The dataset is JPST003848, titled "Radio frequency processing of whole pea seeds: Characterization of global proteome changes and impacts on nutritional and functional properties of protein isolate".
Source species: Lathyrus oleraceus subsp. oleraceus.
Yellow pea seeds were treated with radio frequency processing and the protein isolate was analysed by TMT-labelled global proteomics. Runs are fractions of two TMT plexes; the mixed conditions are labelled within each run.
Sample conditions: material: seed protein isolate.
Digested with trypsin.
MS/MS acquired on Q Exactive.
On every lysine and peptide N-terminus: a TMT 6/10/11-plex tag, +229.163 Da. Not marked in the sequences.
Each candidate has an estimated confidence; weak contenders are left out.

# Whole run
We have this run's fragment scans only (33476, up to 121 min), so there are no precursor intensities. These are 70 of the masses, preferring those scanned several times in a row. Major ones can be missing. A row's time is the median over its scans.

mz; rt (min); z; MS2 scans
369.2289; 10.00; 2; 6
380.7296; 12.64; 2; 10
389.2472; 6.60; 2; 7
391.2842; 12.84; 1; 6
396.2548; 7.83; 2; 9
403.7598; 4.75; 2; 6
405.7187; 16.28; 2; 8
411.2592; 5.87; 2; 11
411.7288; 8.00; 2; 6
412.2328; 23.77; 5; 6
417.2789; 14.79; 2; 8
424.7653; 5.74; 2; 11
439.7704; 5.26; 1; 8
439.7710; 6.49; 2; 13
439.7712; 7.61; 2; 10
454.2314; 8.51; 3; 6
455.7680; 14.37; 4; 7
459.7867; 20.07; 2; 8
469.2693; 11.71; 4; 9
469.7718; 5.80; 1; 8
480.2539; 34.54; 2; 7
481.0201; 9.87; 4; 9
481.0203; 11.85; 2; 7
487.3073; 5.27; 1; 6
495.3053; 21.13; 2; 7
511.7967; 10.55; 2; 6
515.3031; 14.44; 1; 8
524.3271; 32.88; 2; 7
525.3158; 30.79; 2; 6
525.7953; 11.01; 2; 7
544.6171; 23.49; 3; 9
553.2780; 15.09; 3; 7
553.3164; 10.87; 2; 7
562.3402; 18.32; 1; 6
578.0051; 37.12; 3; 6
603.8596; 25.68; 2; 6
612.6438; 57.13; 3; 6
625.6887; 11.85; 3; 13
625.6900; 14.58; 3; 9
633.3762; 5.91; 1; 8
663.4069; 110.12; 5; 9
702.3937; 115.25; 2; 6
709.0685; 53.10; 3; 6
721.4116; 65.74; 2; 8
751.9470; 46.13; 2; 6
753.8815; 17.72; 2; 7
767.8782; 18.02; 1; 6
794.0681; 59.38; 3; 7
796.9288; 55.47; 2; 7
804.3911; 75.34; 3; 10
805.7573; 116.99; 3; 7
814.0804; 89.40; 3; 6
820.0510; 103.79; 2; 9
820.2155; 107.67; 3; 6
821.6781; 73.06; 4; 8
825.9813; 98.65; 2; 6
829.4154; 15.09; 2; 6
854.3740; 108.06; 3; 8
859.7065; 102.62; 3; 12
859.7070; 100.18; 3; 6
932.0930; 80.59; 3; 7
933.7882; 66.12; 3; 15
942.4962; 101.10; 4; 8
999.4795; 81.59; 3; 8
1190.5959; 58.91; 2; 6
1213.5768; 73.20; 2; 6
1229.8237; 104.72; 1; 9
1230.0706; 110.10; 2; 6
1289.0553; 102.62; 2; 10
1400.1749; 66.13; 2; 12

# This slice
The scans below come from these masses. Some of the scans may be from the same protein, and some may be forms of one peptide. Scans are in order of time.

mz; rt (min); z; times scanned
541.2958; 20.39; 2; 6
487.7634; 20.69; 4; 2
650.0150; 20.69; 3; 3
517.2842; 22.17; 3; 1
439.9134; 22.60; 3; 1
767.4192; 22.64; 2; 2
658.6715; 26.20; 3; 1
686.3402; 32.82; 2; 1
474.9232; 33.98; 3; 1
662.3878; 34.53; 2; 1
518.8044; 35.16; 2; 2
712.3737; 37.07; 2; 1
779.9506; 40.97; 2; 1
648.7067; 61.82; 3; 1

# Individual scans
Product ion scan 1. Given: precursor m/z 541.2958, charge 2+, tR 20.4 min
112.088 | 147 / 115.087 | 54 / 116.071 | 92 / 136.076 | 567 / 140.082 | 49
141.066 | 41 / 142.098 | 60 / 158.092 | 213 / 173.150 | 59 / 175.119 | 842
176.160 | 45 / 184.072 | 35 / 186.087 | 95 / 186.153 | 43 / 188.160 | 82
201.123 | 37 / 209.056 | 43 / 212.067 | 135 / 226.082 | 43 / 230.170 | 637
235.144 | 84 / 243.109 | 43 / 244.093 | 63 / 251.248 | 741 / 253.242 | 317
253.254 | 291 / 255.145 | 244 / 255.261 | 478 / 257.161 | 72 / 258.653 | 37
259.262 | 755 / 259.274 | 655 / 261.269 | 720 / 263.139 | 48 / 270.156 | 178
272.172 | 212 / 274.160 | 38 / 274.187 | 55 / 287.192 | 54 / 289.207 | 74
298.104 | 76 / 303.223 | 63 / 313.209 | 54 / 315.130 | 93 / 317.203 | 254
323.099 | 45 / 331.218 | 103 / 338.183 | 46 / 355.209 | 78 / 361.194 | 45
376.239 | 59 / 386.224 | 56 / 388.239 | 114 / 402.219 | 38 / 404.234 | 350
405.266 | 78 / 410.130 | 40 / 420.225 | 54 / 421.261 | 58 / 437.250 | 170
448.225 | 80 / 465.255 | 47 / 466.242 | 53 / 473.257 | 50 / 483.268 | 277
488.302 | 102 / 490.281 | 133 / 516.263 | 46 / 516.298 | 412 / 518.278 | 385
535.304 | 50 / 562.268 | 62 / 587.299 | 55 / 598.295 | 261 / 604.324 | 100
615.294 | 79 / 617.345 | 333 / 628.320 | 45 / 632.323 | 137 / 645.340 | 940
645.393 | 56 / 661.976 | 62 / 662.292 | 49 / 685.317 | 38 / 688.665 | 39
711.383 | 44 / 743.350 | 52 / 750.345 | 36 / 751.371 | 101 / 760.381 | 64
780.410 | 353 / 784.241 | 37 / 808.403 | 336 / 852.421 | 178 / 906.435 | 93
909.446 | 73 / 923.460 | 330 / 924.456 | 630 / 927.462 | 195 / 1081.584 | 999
Peptide matches: {"TGQEYVR": 0.98}
From: Dehydrin DHN2 (DHN2, P28640) (or a close relative)
Marked peaks: y_1 at 175.119 | y_2 at 274.187 | y_3 at 437.250 | y_6 at 751.371 | b_1 at 331.218 | b_2 at 388.239 | b_3 at 516.298 | b_4 at 645.340 | b_5 at 808.403 | y_1-NH3 at 158.092 | y_2-NH3 at 257.161 | y_3-NH3 at 420.225 | b_4-NH3 at 628.320 | a_1 at 303.223 | a_3 at 488.302 | a_4 at 617.345 | a_5 at 780.410 | precursor at 1081.584 | internal-GQE at 315.130 | immonium R-NH3 at 112.088 | immonium Y at 136.076 | whole tag at 230.170

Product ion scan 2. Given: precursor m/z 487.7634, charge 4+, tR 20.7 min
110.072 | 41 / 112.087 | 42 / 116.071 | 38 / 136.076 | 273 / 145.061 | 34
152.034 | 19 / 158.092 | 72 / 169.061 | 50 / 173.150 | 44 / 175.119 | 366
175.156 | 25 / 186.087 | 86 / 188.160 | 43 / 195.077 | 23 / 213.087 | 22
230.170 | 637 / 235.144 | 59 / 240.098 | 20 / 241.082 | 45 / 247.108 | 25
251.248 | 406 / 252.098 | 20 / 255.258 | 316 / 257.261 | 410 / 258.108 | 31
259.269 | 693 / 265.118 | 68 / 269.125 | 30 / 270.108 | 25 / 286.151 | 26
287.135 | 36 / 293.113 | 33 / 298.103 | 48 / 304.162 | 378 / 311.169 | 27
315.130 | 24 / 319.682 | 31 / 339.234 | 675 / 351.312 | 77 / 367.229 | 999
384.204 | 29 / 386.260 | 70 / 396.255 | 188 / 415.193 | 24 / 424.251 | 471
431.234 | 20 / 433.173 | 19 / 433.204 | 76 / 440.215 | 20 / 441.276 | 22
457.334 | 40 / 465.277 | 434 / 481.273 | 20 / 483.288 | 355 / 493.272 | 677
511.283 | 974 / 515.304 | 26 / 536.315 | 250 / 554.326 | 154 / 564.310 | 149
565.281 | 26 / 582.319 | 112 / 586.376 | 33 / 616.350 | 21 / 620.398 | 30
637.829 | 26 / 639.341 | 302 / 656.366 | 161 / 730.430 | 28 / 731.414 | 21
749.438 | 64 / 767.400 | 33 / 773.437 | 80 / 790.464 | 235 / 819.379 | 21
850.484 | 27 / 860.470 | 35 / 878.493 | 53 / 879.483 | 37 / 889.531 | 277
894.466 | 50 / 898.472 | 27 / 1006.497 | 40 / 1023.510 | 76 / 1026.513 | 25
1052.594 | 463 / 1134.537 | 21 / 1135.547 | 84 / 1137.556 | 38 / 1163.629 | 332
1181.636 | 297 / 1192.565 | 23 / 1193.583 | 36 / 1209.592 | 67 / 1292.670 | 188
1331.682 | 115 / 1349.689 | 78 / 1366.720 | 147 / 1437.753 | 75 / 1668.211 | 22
Peptide matches: {"HGSAGQEYVKEER": 0.99}
From: Dehydrin DHN2 (DHN2, P28640)
Marked peaks: y_1 at 175.119 | y_2 at 304.162 | y_3 at 433.204 | y_4 at 790.464 | y_5 at 889.531 | y_6 at 1052.594 | y_7 at 1181.636 | y_9 at 1366.720 | y_10 at 1437.753 | b_1 at 367.229 | b_2 at 424.251 | b_3 at 511.283 | b_4 at 582.319 | b_5 at 639.341 | b_6 at 767.400 | b_6++ at 384.204 | y_1-NH3 at 158.092 | y_2-H2O at 286.151 | y_2-NH3 at 287.135 | y_3-H2O at 415.193 | y_4-NH3 at 773.437 | y_7-H2O at 1163.629 | y_8-NH3 at 1292.670 | y_9-NH3 at 1349.689 | b_3-H2O at 493.272 | b_4-H2O at 564.310 | b_5-H2O++ at 311.169 | b_7-NH3++ at 440.215 | a_1 at 339.234 | a_2 at 396.255 | a_3 at 483.288 | a_4 at 554.326 | internal-GS at 145.061 | internal-GQ at 186.087 | internal-QE-H2O at 240.098 | internal-QE at 258.108 | internal-EY-CO at 265.118 | internal-EY at 293.113 | internal-GQE at 315.130 | internal-VK at 457.334 | internal-VKE at 586.376 | internal-KEE at 616.350 | internal-YVK at 620.398 | internal-EYVK at 749.438 | immonium H at 110.072 | immonium R-NH3 at 112.087 | immonium Y at 136.076 | whole tag at 230.170

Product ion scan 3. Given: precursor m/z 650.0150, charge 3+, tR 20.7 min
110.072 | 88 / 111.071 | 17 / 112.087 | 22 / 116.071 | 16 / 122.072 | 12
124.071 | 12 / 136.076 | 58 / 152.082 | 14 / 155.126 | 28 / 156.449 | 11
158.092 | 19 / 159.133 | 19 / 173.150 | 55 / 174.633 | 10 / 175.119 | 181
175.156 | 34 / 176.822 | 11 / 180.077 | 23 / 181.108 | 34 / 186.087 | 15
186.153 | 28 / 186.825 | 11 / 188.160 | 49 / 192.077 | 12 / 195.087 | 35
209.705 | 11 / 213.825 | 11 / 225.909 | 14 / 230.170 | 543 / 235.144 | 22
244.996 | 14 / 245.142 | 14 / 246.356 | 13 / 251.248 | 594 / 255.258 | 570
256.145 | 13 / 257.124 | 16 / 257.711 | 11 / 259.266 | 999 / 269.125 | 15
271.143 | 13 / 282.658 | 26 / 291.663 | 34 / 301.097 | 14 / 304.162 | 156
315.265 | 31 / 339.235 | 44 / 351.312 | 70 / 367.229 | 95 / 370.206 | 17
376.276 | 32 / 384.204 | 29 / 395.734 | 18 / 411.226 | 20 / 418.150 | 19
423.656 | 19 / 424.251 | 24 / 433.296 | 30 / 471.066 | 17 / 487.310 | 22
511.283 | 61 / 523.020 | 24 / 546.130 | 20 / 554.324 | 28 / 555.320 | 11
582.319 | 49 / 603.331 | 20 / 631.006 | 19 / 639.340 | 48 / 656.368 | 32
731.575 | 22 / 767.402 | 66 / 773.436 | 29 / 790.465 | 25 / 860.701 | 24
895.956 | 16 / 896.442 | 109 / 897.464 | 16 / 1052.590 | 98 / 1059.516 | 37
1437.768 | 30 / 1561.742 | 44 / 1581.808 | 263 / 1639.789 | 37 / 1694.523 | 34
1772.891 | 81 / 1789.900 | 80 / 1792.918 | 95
The same neutral mass as scan 2, in a different charge state and at about the same time. Shared peaks include that scan's b_4, b_5, b_6, b_6++, y_1, y_2, y_4 and y_6.
Peptide matches: {"HGSAGQEYVKEER": 0.99}
From: Dehydrin DHN2 (DHN2, P28640)
Marked peaks: y_1 at 175.119 | y_2 at 304.162 | y_4 at 790.465 | y_4++ at 395.734 | y_6 at 1052.590 | y_12 at 1581.808 | b_1 at 367.229 | b_2 at 424.251 | b_3 at 511.283 | b_3++ at 256.145 | b_4 at 582.319 | b_4++ at 291.663 | b_5 at 639.340 | b_6 at 767.402 | b_6++ at 384.204 | b_7 at 896.442 | y_1-NH3 at 158.092 | y_4-NH3 at 773.436 | b_4-H2O++ at 282.658 | a_1 at 339.235 | a_4 at 554.324 | internal-AGQ at 257.124 | immonium H at 110.072 | immonium R-NH3 at 112.087 | immonium Y at 136.076 | whole tag at 230.170

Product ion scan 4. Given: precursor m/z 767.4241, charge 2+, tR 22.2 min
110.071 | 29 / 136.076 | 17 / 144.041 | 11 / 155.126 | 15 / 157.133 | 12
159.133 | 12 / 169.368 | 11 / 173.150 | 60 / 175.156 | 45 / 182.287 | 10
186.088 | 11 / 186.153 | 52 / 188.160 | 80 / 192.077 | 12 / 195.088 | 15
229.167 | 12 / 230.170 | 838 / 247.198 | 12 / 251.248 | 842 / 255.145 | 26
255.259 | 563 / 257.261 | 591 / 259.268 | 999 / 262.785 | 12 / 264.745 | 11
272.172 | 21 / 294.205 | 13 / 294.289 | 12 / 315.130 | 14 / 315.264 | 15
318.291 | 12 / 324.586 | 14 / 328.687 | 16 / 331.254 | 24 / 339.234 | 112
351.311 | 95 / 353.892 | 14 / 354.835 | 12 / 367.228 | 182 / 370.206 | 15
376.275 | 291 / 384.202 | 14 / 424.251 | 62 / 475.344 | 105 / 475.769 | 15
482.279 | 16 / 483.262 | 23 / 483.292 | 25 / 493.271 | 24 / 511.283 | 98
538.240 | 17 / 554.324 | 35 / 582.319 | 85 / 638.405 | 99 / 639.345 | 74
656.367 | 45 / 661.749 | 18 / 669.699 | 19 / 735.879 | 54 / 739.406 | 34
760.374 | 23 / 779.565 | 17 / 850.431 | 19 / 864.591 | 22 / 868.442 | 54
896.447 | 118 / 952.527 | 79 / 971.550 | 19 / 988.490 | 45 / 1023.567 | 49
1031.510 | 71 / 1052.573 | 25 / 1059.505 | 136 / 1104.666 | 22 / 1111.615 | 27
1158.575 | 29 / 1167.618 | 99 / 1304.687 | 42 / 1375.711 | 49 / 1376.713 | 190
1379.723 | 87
Compared with scan 3, the neutral mass is about 414.19 Da lighter. Recurring here: scan 3's b_1, b_2, b_3, b_4, b_5, b_6++ and b_7. Shifted by that mass: scan 3's y_4 to 376.275 (y_1 here), y_6 to 638.405 (y_3 here), y_12 to 1167.618 (y_9 here).
Peptide matches: {"HGSAGQEYVK": 0.99}
From: Dehydrin DHN2 (DHN2, P28640)
Marked peaks: y_1 at 376.275 | y_2 at 475.344 | y_3 at 638.405 | y_6 at 952.527 | y_7 at 1023.567 | y_9 at 1167.618 | b_1 at 367.228 | b_2 at 424.251 | b_3 at 511.283 | b_4 at 582.319 | b_5 at 639.345 | b_6++ at 384.202 | b_7 at 896.447 | b_8 at 1059.505 | b_9 at 1158.575 | b_3-H2O at 493.271 | a_1 at 339.234 | a_3 at 483.292 | a_4 at 554.324 | a_7 at 868.442 | a_8 at 1031.510 | internal-GQE at 315.130 | immonium H at 110.071 | immonium Y at 136.076 | whole tag at 230.170

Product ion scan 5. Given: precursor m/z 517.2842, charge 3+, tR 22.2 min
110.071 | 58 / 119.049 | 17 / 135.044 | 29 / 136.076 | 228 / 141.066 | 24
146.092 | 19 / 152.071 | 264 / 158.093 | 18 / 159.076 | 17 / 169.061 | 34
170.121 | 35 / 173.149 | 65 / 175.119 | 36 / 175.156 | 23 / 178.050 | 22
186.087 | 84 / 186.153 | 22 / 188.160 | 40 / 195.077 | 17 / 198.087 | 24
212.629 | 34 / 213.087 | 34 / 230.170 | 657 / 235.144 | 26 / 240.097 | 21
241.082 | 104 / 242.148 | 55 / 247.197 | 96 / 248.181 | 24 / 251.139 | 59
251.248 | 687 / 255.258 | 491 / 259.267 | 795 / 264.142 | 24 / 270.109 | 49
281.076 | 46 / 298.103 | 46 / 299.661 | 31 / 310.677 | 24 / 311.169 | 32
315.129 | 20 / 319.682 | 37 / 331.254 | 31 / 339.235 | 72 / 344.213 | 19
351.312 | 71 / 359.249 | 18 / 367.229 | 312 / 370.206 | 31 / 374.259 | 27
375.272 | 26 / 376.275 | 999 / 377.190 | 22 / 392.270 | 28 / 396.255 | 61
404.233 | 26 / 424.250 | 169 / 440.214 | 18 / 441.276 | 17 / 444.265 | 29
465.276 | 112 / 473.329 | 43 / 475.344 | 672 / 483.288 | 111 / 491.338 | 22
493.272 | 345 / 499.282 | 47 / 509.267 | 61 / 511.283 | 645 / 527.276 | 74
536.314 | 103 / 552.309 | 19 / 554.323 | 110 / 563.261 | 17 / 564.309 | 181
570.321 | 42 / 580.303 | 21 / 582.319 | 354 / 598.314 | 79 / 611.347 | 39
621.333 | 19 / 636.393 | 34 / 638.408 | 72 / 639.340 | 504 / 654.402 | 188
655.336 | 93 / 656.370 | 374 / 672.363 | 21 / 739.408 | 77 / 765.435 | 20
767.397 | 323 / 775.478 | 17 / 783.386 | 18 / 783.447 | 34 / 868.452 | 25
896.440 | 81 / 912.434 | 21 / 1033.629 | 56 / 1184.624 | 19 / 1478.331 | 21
Peptide matches: none found

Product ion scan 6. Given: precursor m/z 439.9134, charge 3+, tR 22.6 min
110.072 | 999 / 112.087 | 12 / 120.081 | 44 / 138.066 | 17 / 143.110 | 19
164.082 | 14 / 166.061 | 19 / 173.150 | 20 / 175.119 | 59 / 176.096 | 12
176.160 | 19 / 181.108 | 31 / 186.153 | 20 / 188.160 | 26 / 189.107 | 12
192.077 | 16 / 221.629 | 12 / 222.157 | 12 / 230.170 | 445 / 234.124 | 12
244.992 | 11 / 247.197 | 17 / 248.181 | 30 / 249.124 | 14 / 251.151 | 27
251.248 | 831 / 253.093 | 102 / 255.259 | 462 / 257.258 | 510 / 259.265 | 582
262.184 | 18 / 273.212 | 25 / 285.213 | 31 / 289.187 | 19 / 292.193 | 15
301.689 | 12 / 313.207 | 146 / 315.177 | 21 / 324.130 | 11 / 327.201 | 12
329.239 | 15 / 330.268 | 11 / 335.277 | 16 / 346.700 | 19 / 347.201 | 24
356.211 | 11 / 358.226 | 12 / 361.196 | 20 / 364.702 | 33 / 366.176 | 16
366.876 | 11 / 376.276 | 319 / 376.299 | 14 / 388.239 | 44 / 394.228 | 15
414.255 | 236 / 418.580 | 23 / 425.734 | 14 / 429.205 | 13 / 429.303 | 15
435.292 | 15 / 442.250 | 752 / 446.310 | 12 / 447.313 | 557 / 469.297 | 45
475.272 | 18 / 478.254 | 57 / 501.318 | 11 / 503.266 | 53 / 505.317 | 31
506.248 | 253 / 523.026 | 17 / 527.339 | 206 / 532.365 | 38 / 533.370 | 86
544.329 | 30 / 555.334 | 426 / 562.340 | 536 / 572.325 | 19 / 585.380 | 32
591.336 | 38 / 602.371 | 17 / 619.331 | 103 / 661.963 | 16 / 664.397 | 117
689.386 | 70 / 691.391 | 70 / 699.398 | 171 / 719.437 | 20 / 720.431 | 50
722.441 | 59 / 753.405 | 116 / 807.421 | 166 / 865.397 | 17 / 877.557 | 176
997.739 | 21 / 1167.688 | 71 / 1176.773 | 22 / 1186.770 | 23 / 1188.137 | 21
Peptide matches: {"M(+15.99)ELHDAK": 0.95}
From: Seed maturation protein (KIW84_042425, A0A9D5ASK2)
Marked peaks: y_1 at 376.276 | y_2 at 447.313 | y_3 at 562.340 | y_4 at 699.398 | b_2 at 506.248 | b_3 at 619.331 | y_2-H2O at 429.303 | y_3-H2O at 544.329 | b_2-CH4SO at 442.250 | b_3-CH4SO at 555.334 | b_5-CH4SO at 807.421 | a_2 at 478.254 | a_3 at 591.336 | precursor-CH4SO+++ at 418.580 | internal-HDA at 324.130 | internal-LHD at 366.176 | immonium H at 110.072 | whole tag at 230.170

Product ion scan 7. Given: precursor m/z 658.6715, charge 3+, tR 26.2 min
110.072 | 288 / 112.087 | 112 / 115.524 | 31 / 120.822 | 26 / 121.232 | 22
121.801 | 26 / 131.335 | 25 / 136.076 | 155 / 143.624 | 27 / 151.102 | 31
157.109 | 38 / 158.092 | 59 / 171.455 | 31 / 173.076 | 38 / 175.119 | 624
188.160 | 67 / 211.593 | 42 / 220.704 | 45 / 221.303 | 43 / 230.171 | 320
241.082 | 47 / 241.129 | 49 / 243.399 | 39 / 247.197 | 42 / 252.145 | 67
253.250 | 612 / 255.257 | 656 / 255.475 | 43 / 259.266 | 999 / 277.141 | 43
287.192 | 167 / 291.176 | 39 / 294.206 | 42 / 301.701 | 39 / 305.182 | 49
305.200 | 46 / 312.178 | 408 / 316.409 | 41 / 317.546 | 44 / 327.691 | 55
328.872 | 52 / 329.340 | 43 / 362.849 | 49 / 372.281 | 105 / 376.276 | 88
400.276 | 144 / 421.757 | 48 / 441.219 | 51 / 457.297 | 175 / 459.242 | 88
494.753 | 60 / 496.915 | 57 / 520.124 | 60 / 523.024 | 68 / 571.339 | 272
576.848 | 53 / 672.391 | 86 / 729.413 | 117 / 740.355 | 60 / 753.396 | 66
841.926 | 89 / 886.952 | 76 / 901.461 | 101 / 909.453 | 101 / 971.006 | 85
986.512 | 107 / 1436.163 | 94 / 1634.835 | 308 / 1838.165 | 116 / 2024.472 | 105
Peptide matches: {"GIGNTGQEYVREEHR": 0.99}
From: Dehydrin DHN2 (DHN2, P28640) (or a close relative)
Marked peaks: y_1 at 175.119 | y_2 at 312.178 | y_3 at 441.219 | y_7++ at 494.753 | b_1 at 287.192 | b_2 at 400.276 | b_3 at 457.297 | b_4 at 571.339 | b_5 at 672.391 | b_6 at 729.413 | b_8 at 986.512 | y_1-H2O at 157.109 | y_1-NH3 at 158.092 | a_2 at 372.281 | immonium H at 110.072 | immonium R-NH3 at 112.087 | immonium Y at 136.076 | whole tag at 230.171

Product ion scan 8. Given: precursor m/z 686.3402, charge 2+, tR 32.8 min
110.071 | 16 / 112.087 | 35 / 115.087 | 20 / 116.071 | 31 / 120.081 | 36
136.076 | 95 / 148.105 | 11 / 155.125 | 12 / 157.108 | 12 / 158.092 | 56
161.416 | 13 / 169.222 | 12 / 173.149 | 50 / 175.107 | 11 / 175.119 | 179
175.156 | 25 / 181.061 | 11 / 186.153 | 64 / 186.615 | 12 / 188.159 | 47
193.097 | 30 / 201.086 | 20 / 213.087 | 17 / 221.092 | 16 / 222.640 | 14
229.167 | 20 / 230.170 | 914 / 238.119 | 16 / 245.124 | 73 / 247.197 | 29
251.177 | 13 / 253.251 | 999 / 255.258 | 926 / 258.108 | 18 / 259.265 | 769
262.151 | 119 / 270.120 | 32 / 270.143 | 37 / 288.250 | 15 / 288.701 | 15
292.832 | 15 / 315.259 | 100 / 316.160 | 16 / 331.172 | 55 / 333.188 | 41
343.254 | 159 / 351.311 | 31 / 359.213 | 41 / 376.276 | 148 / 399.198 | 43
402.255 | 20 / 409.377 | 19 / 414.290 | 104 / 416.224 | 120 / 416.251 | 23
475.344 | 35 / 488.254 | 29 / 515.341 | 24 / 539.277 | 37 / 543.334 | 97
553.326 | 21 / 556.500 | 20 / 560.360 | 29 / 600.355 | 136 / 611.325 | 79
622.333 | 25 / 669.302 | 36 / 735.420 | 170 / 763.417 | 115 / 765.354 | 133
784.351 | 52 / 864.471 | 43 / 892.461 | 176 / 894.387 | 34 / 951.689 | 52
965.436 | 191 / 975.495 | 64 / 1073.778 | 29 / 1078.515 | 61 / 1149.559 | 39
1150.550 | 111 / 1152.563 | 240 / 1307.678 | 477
Peptide matches: {"IAEGYEM(+15.99)ASR": 0.99}
From: T-complex protein 1 subunit epsilon (KIW84_052782, A0A9D4WQZ2)
Marked peaks: y_1 at 175.119 | y_2 at 262.151 | y_3 at 333.188 | b_1 at 343.254 | b_2 at 414.290 | b_3 at 543.334 | b_4 at 600.355 | b_5 at 763.417 | b_6 at 892.461 | y_1-H2O at 157.108 | y_1-NH3 at 158.092 | y_2-NH3 at 245.124 | y_3-NH3 at 316.160 | y_4-CH4SO at 416.224 | y_7-CH4SO at 765.354 | y_9-CH4SO at 965.436 | b_7-CH4SO at 975.495 | a_1 at 315.259 | a_3 at 515.341 | a_5 at 735.420 | a_6 at 864.471 | immonium R-NH3 at 112.087 | immonium Y at 136.076 | whole tag at 230.170

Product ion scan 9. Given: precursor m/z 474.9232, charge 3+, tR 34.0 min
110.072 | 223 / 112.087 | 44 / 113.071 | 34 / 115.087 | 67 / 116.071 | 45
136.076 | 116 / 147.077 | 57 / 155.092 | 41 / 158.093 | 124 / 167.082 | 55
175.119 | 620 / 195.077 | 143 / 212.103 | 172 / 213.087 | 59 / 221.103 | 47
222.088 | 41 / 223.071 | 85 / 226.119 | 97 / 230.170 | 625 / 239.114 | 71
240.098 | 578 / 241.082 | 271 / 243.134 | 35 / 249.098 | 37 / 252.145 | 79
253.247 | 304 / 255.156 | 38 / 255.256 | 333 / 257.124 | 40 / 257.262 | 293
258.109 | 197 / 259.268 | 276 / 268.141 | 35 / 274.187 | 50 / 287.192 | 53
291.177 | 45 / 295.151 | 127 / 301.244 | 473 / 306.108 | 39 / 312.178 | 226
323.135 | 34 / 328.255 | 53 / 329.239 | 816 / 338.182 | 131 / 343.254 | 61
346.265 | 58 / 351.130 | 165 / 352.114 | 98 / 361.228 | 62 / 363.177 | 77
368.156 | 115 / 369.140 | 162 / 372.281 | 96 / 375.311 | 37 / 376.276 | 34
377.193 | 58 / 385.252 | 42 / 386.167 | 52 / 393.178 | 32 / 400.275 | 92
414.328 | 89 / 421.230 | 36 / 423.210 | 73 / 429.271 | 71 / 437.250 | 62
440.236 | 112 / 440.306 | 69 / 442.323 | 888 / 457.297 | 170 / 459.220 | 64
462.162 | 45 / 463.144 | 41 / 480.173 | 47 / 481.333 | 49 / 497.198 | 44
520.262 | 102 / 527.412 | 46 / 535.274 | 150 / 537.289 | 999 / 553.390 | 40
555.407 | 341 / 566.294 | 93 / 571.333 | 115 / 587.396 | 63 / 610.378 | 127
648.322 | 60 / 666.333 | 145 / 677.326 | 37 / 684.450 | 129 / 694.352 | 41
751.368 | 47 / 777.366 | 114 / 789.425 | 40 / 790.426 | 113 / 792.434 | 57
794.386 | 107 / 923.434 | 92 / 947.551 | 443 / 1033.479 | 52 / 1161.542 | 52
Against scan 1, the neutral mass is about 341.17 Da heavier. Recurring here: that scan's y_1, y_2, y_3 and y_6.
Peptide matches: {"GIGNTGQEYVR": 0.90}
From: Dehydrin DHN2 (DHN2, P28640) (or a close relative)
Marked peaks: y_1 at 175.119 | y_2 at 274.187 | y_3 at 437.250 | y_4 at 566.294 | y_5 at 694.352 | y_6 at 751.368 | b_1 at 287.192 | b_2 at 400.275 | b_3 at 457.297 | y_1-NH3 at 158.093 | y_5-NH3 at 677.326 | a_2 at 372.281 | immonium R-NH3 at 112.087 | immonium Y at 136.076 | whole tag at 230.170

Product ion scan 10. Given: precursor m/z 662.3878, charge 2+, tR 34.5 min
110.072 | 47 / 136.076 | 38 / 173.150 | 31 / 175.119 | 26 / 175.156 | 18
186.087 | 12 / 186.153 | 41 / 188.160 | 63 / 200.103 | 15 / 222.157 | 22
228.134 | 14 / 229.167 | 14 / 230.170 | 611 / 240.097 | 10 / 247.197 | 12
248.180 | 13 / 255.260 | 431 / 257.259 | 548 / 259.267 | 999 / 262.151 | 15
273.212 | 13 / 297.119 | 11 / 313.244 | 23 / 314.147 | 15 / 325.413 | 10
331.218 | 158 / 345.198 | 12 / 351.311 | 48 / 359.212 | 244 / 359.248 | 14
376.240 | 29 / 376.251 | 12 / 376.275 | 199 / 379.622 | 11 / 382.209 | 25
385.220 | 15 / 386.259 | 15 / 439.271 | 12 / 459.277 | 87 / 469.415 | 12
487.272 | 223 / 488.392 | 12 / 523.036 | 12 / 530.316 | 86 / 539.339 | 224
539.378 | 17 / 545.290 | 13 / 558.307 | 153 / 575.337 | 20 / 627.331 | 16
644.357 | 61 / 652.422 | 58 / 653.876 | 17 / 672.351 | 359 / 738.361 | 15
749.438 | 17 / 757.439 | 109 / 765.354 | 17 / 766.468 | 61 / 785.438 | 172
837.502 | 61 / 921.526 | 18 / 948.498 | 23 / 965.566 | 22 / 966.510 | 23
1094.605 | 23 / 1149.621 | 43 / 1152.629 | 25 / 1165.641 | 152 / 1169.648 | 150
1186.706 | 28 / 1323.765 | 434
Peptide matches: {"EQANIYK": 0.99}
From: Seed maturation protein (KIW84_042425, A0A9D5ASK2)
Marked peaks: y_1 at 376.275 | y_2 at 539.339 | y_3 at 652.422 | y_4 at 766.468 | y_5 at 837.502 | y_6 at 965.566 | b_1 at 359.212 | b_2 at 487.272 | b_3 at 558.307 | b_4 at 672.351 | b_5 at 785.438 | b_6 at 948.498 | y_1-NH3 at 359.248 | y_4-NH3 at 749.438 | a_1 at 331.218 | a_2 at 459.277 | a_3 at 530.316 | a_4 at 644.357 | a_5 at 757.439 | precursor-NH3++ at 653.876 | precursor at 1323.765 | internal-QAN at 314.147 | immonium Y at 136.076 | whole tag at 230.170

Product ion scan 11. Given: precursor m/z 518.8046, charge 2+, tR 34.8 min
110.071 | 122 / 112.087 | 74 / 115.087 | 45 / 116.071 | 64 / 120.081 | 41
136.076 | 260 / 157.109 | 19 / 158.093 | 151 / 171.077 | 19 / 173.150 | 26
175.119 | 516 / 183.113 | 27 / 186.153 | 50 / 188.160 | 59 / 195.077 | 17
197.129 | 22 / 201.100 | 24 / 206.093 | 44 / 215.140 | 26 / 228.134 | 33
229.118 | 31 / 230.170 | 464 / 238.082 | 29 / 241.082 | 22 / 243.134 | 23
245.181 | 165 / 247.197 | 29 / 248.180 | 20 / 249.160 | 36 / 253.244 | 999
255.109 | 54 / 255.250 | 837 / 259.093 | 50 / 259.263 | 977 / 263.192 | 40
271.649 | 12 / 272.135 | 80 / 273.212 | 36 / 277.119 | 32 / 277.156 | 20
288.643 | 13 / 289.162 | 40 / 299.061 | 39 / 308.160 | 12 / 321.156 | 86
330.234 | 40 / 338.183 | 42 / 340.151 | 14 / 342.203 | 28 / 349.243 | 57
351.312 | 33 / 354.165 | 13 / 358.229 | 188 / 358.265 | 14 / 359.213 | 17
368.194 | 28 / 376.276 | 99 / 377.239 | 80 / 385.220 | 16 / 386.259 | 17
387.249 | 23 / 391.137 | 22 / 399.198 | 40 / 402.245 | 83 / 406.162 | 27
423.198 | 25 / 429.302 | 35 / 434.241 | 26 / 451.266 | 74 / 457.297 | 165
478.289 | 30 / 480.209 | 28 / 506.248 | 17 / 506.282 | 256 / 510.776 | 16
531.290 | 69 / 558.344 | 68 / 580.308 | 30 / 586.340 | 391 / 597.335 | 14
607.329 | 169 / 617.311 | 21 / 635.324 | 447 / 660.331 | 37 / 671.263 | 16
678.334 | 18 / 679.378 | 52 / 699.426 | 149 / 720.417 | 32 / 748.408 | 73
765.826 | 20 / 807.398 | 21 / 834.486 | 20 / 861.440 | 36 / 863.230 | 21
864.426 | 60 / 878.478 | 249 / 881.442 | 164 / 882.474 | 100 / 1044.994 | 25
Peptide matches: no reliable match

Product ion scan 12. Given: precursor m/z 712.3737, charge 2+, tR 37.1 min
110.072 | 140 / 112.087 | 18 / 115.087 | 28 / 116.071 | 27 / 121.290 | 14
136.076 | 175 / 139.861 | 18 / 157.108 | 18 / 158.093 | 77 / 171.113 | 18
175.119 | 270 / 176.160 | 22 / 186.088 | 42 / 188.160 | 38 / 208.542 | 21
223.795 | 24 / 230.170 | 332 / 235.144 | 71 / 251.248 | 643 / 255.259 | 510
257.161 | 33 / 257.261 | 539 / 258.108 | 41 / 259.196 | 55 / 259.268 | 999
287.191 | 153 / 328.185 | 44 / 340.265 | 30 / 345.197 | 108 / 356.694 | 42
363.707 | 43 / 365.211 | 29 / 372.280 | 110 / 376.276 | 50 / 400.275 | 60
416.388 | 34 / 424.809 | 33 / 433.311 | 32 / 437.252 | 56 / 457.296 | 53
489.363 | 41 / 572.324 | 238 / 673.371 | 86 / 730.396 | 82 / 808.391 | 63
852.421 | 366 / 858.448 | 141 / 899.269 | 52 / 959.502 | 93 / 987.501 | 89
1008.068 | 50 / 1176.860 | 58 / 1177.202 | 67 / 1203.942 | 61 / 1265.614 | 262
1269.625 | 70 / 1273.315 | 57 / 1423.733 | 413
Relative to scan 9, this peptide measures about 0.99 Da heavier. Recurring here: scan 9's b_1, b_2, b_3, y_1 and y_3.
Peptide matches: {"GIGN(+0.98)TGQEYVR": 0.99}
From: Dehydrin DHN2 (DHN2, P28640) (or a close relative)
Marked peaks: y_1 at 175.119 | y_3 at 437.252 | y_7 at 852.421 | b_1 at 287.191 | b_2 at 400.275 | b_3 at 457.296 | b_4 at 572.324 | b_5 at 673.371 | b_6 at 730.396 | b_7 at 858.448 | b_8 at 987.501 | y_1-H2O at 157.108 | y_1-NH3 at 158.093 | y_2-NH3 at 257.161 | a_1 at 259.196 | a_2 at 372.280 | a_8 at 959.502 | precursor at 1423.733 | immonium R-NH3 at 112.087 | immonium Y at 136.076 | whole tag at 230.170

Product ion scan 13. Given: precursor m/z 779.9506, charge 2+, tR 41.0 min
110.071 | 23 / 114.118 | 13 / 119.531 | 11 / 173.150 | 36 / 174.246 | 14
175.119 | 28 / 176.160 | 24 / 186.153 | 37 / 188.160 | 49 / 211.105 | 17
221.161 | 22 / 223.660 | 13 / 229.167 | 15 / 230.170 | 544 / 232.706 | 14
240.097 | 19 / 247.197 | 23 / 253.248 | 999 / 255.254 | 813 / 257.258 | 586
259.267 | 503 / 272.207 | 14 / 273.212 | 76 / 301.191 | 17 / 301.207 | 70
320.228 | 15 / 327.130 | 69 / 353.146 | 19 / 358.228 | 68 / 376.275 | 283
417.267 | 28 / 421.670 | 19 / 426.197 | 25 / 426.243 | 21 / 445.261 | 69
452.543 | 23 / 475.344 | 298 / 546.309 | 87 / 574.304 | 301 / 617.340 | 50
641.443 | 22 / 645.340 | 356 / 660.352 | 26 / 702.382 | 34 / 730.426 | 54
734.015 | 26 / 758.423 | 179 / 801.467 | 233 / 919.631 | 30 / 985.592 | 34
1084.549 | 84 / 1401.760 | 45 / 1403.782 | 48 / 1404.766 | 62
Peptide matches: {"AGSEALPNDVK": 0.99}
From: Alpha/beta hydrolase fold-3 domain-containing protein (KIW84_042603, A0A9D4XCY1)
Marked peaks: y_1 at 376.275 | y_2 at 475.344 | y_5 at 801.467 | y_7 at 985.592 | b_1 at 301.207 | b_2 at 358.228 | b_3 at 445.261 | b_4 at 574.304 | b_5 at 645.340 | b_6 at 758.423 | b_9 at 1084.549 | a_1 at 273.212 | a_3 at 417.267 | a_4 at 546.309 | a_6 at 730.426 | internal-PND at 327.130 | internal-PNDV at 426.197 | whole tag at 230.170

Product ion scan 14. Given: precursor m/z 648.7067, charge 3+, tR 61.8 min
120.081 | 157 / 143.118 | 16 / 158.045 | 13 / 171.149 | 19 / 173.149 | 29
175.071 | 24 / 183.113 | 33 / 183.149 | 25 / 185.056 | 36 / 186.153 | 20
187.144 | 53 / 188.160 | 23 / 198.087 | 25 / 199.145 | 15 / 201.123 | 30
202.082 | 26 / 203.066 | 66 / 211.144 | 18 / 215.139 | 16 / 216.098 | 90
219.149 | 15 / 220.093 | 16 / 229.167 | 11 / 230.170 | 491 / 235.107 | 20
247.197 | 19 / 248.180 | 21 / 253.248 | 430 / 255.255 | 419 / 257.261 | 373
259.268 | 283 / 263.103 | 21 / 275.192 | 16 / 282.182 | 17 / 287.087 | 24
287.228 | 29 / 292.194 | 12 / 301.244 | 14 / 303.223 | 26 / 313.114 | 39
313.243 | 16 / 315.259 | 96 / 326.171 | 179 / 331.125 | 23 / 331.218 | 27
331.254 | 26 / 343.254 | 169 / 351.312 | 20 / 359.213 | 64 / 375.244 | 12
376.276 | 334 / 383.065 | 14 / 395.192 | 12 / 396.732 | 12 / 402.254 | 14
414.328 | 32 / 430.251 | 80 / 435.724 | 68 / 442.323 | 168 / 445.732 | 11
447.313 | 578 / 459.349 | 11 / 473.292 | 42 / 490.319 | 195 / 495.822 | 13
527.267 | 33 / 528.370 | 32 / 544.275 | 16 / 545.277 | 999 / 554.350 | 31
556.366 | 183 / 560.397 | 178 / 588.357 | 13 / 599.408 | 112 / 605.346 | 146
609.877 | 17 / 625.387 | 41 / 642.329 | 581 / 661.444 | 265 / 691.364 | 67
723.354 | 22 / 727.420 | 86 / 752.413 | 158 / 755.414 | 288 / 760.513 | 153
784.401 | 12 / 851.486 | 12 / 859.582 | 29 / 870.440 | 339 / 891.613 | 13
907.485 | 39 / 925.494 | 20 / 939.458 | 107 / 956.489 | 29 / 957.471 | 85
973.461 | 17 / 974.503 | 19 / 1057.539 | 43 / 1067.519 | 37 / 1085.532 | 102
Peptide matches: {"EADPLDSQVVTIAK": 0.99}
From: IAA-amino acid hydrolase ILR1-like 1 (KIW84_045959, A0A9D5ASI2)
Marked peaks: y_1 at 376.276 | y_2 at 447.313 | y_3 at 560.397 | y_4 at 661.444 | y_5 at 760.513 | y_6 at 859.582 | b_1 at 359.213 | b_2 at 430.251 | b_3 at 545.277 | b_4 at 642.329 | b_5 at 755.414 | b_6 at 870.440 | b_7 at 957.471 | b_8 at 1085.532 | b_3-H2O at 527.267 | b_7-H2O at 939.458 | b_8-H2O at 1067.519 | a_1 at 331.218 | a_2 at 402.254 | a_5 at 727.420 | a_8 at 1057.539 | internal-VV-CO at 171.149 | internal-DS-CO at 175.071 | internal-VT-H2O at 183.113 | internal-PL-CO at 183.149 | internal-DS-H2O at 185.056 | internal-TI-CO at 187.144 | internal-SQ-H2O at 198.087 | internal-VV at 199.145 | internal-VT at 201.123 | internal-DS at 203.066 | internal-PL at 211.144 | internal-TI at 215.139 | internal-SQ at 216.098 | internal-DSQ-H2O at 313.114 | internal-DPL at 326.171 | internal-DSQ at 331.125 | whole tag at 230.170

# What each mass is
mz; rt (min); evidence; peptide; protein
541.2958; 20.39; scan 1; TGQEYVR; DHN2 (or a close relative)
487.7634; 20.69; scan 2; HGSAGQEYVKEER; DHN2
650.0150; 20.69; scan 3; HGSAGQEYVKEER; DHN2
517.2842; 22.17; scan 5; unassigned; -
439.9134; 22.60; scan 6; M(+15.99)ELHDAK; Seed maturation protein (A0A9D5ASK2)
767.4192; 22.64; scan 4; HGSAGQEYVK; DHN2
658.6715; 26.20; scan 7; GIGNTGQEYVREEHR; DHN2 (or a close relative)
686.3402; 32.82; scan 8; IAEGYEM(+15.99)ASR; T-complex protein 1 subunit epsilon (A0A9D4WQZ2)
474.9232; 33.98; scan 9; GIGNTGQEYVR; DHN2 (or a close relative)
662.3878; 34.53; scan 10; EQANIYK; Seed maturation protein (A0A9D5ASK2)
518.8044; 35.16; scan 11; unassigned; -
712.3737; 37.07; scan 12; GIGN(+0.98)TGQEYVR; DHN2 (or a close relative)
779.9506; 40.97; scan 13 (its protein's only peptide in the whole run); AGSEALPNDVK; Alpha/beta hydrolase fold-3 domain-containing protein (A0A9D4XCY1) (rests on one peptide)
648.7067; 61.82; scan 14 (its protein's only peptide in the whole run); EADPLDSQVVTIAK; IAA-amino acid hydrolase ILR1-like 1 (A0A9D5ASI2) (rests on one peptide)

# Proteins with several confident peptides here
- Scans 1, 2, 3, 4, 7, 9 and 12: 5 peptides of Dehydrin DHN2 (DHN2, P28640). These scans cover residues 156-166, 178-190 and 192-206 of its 232 residues. 3 of the peptides could also come from a close relative.
- Scans 6 and 10: 2 peptides of Seed maturation protein (KIW84_042425, A0A9D5ASK2). These scans cover residues 17-23 and 57-63 of its 121 residues.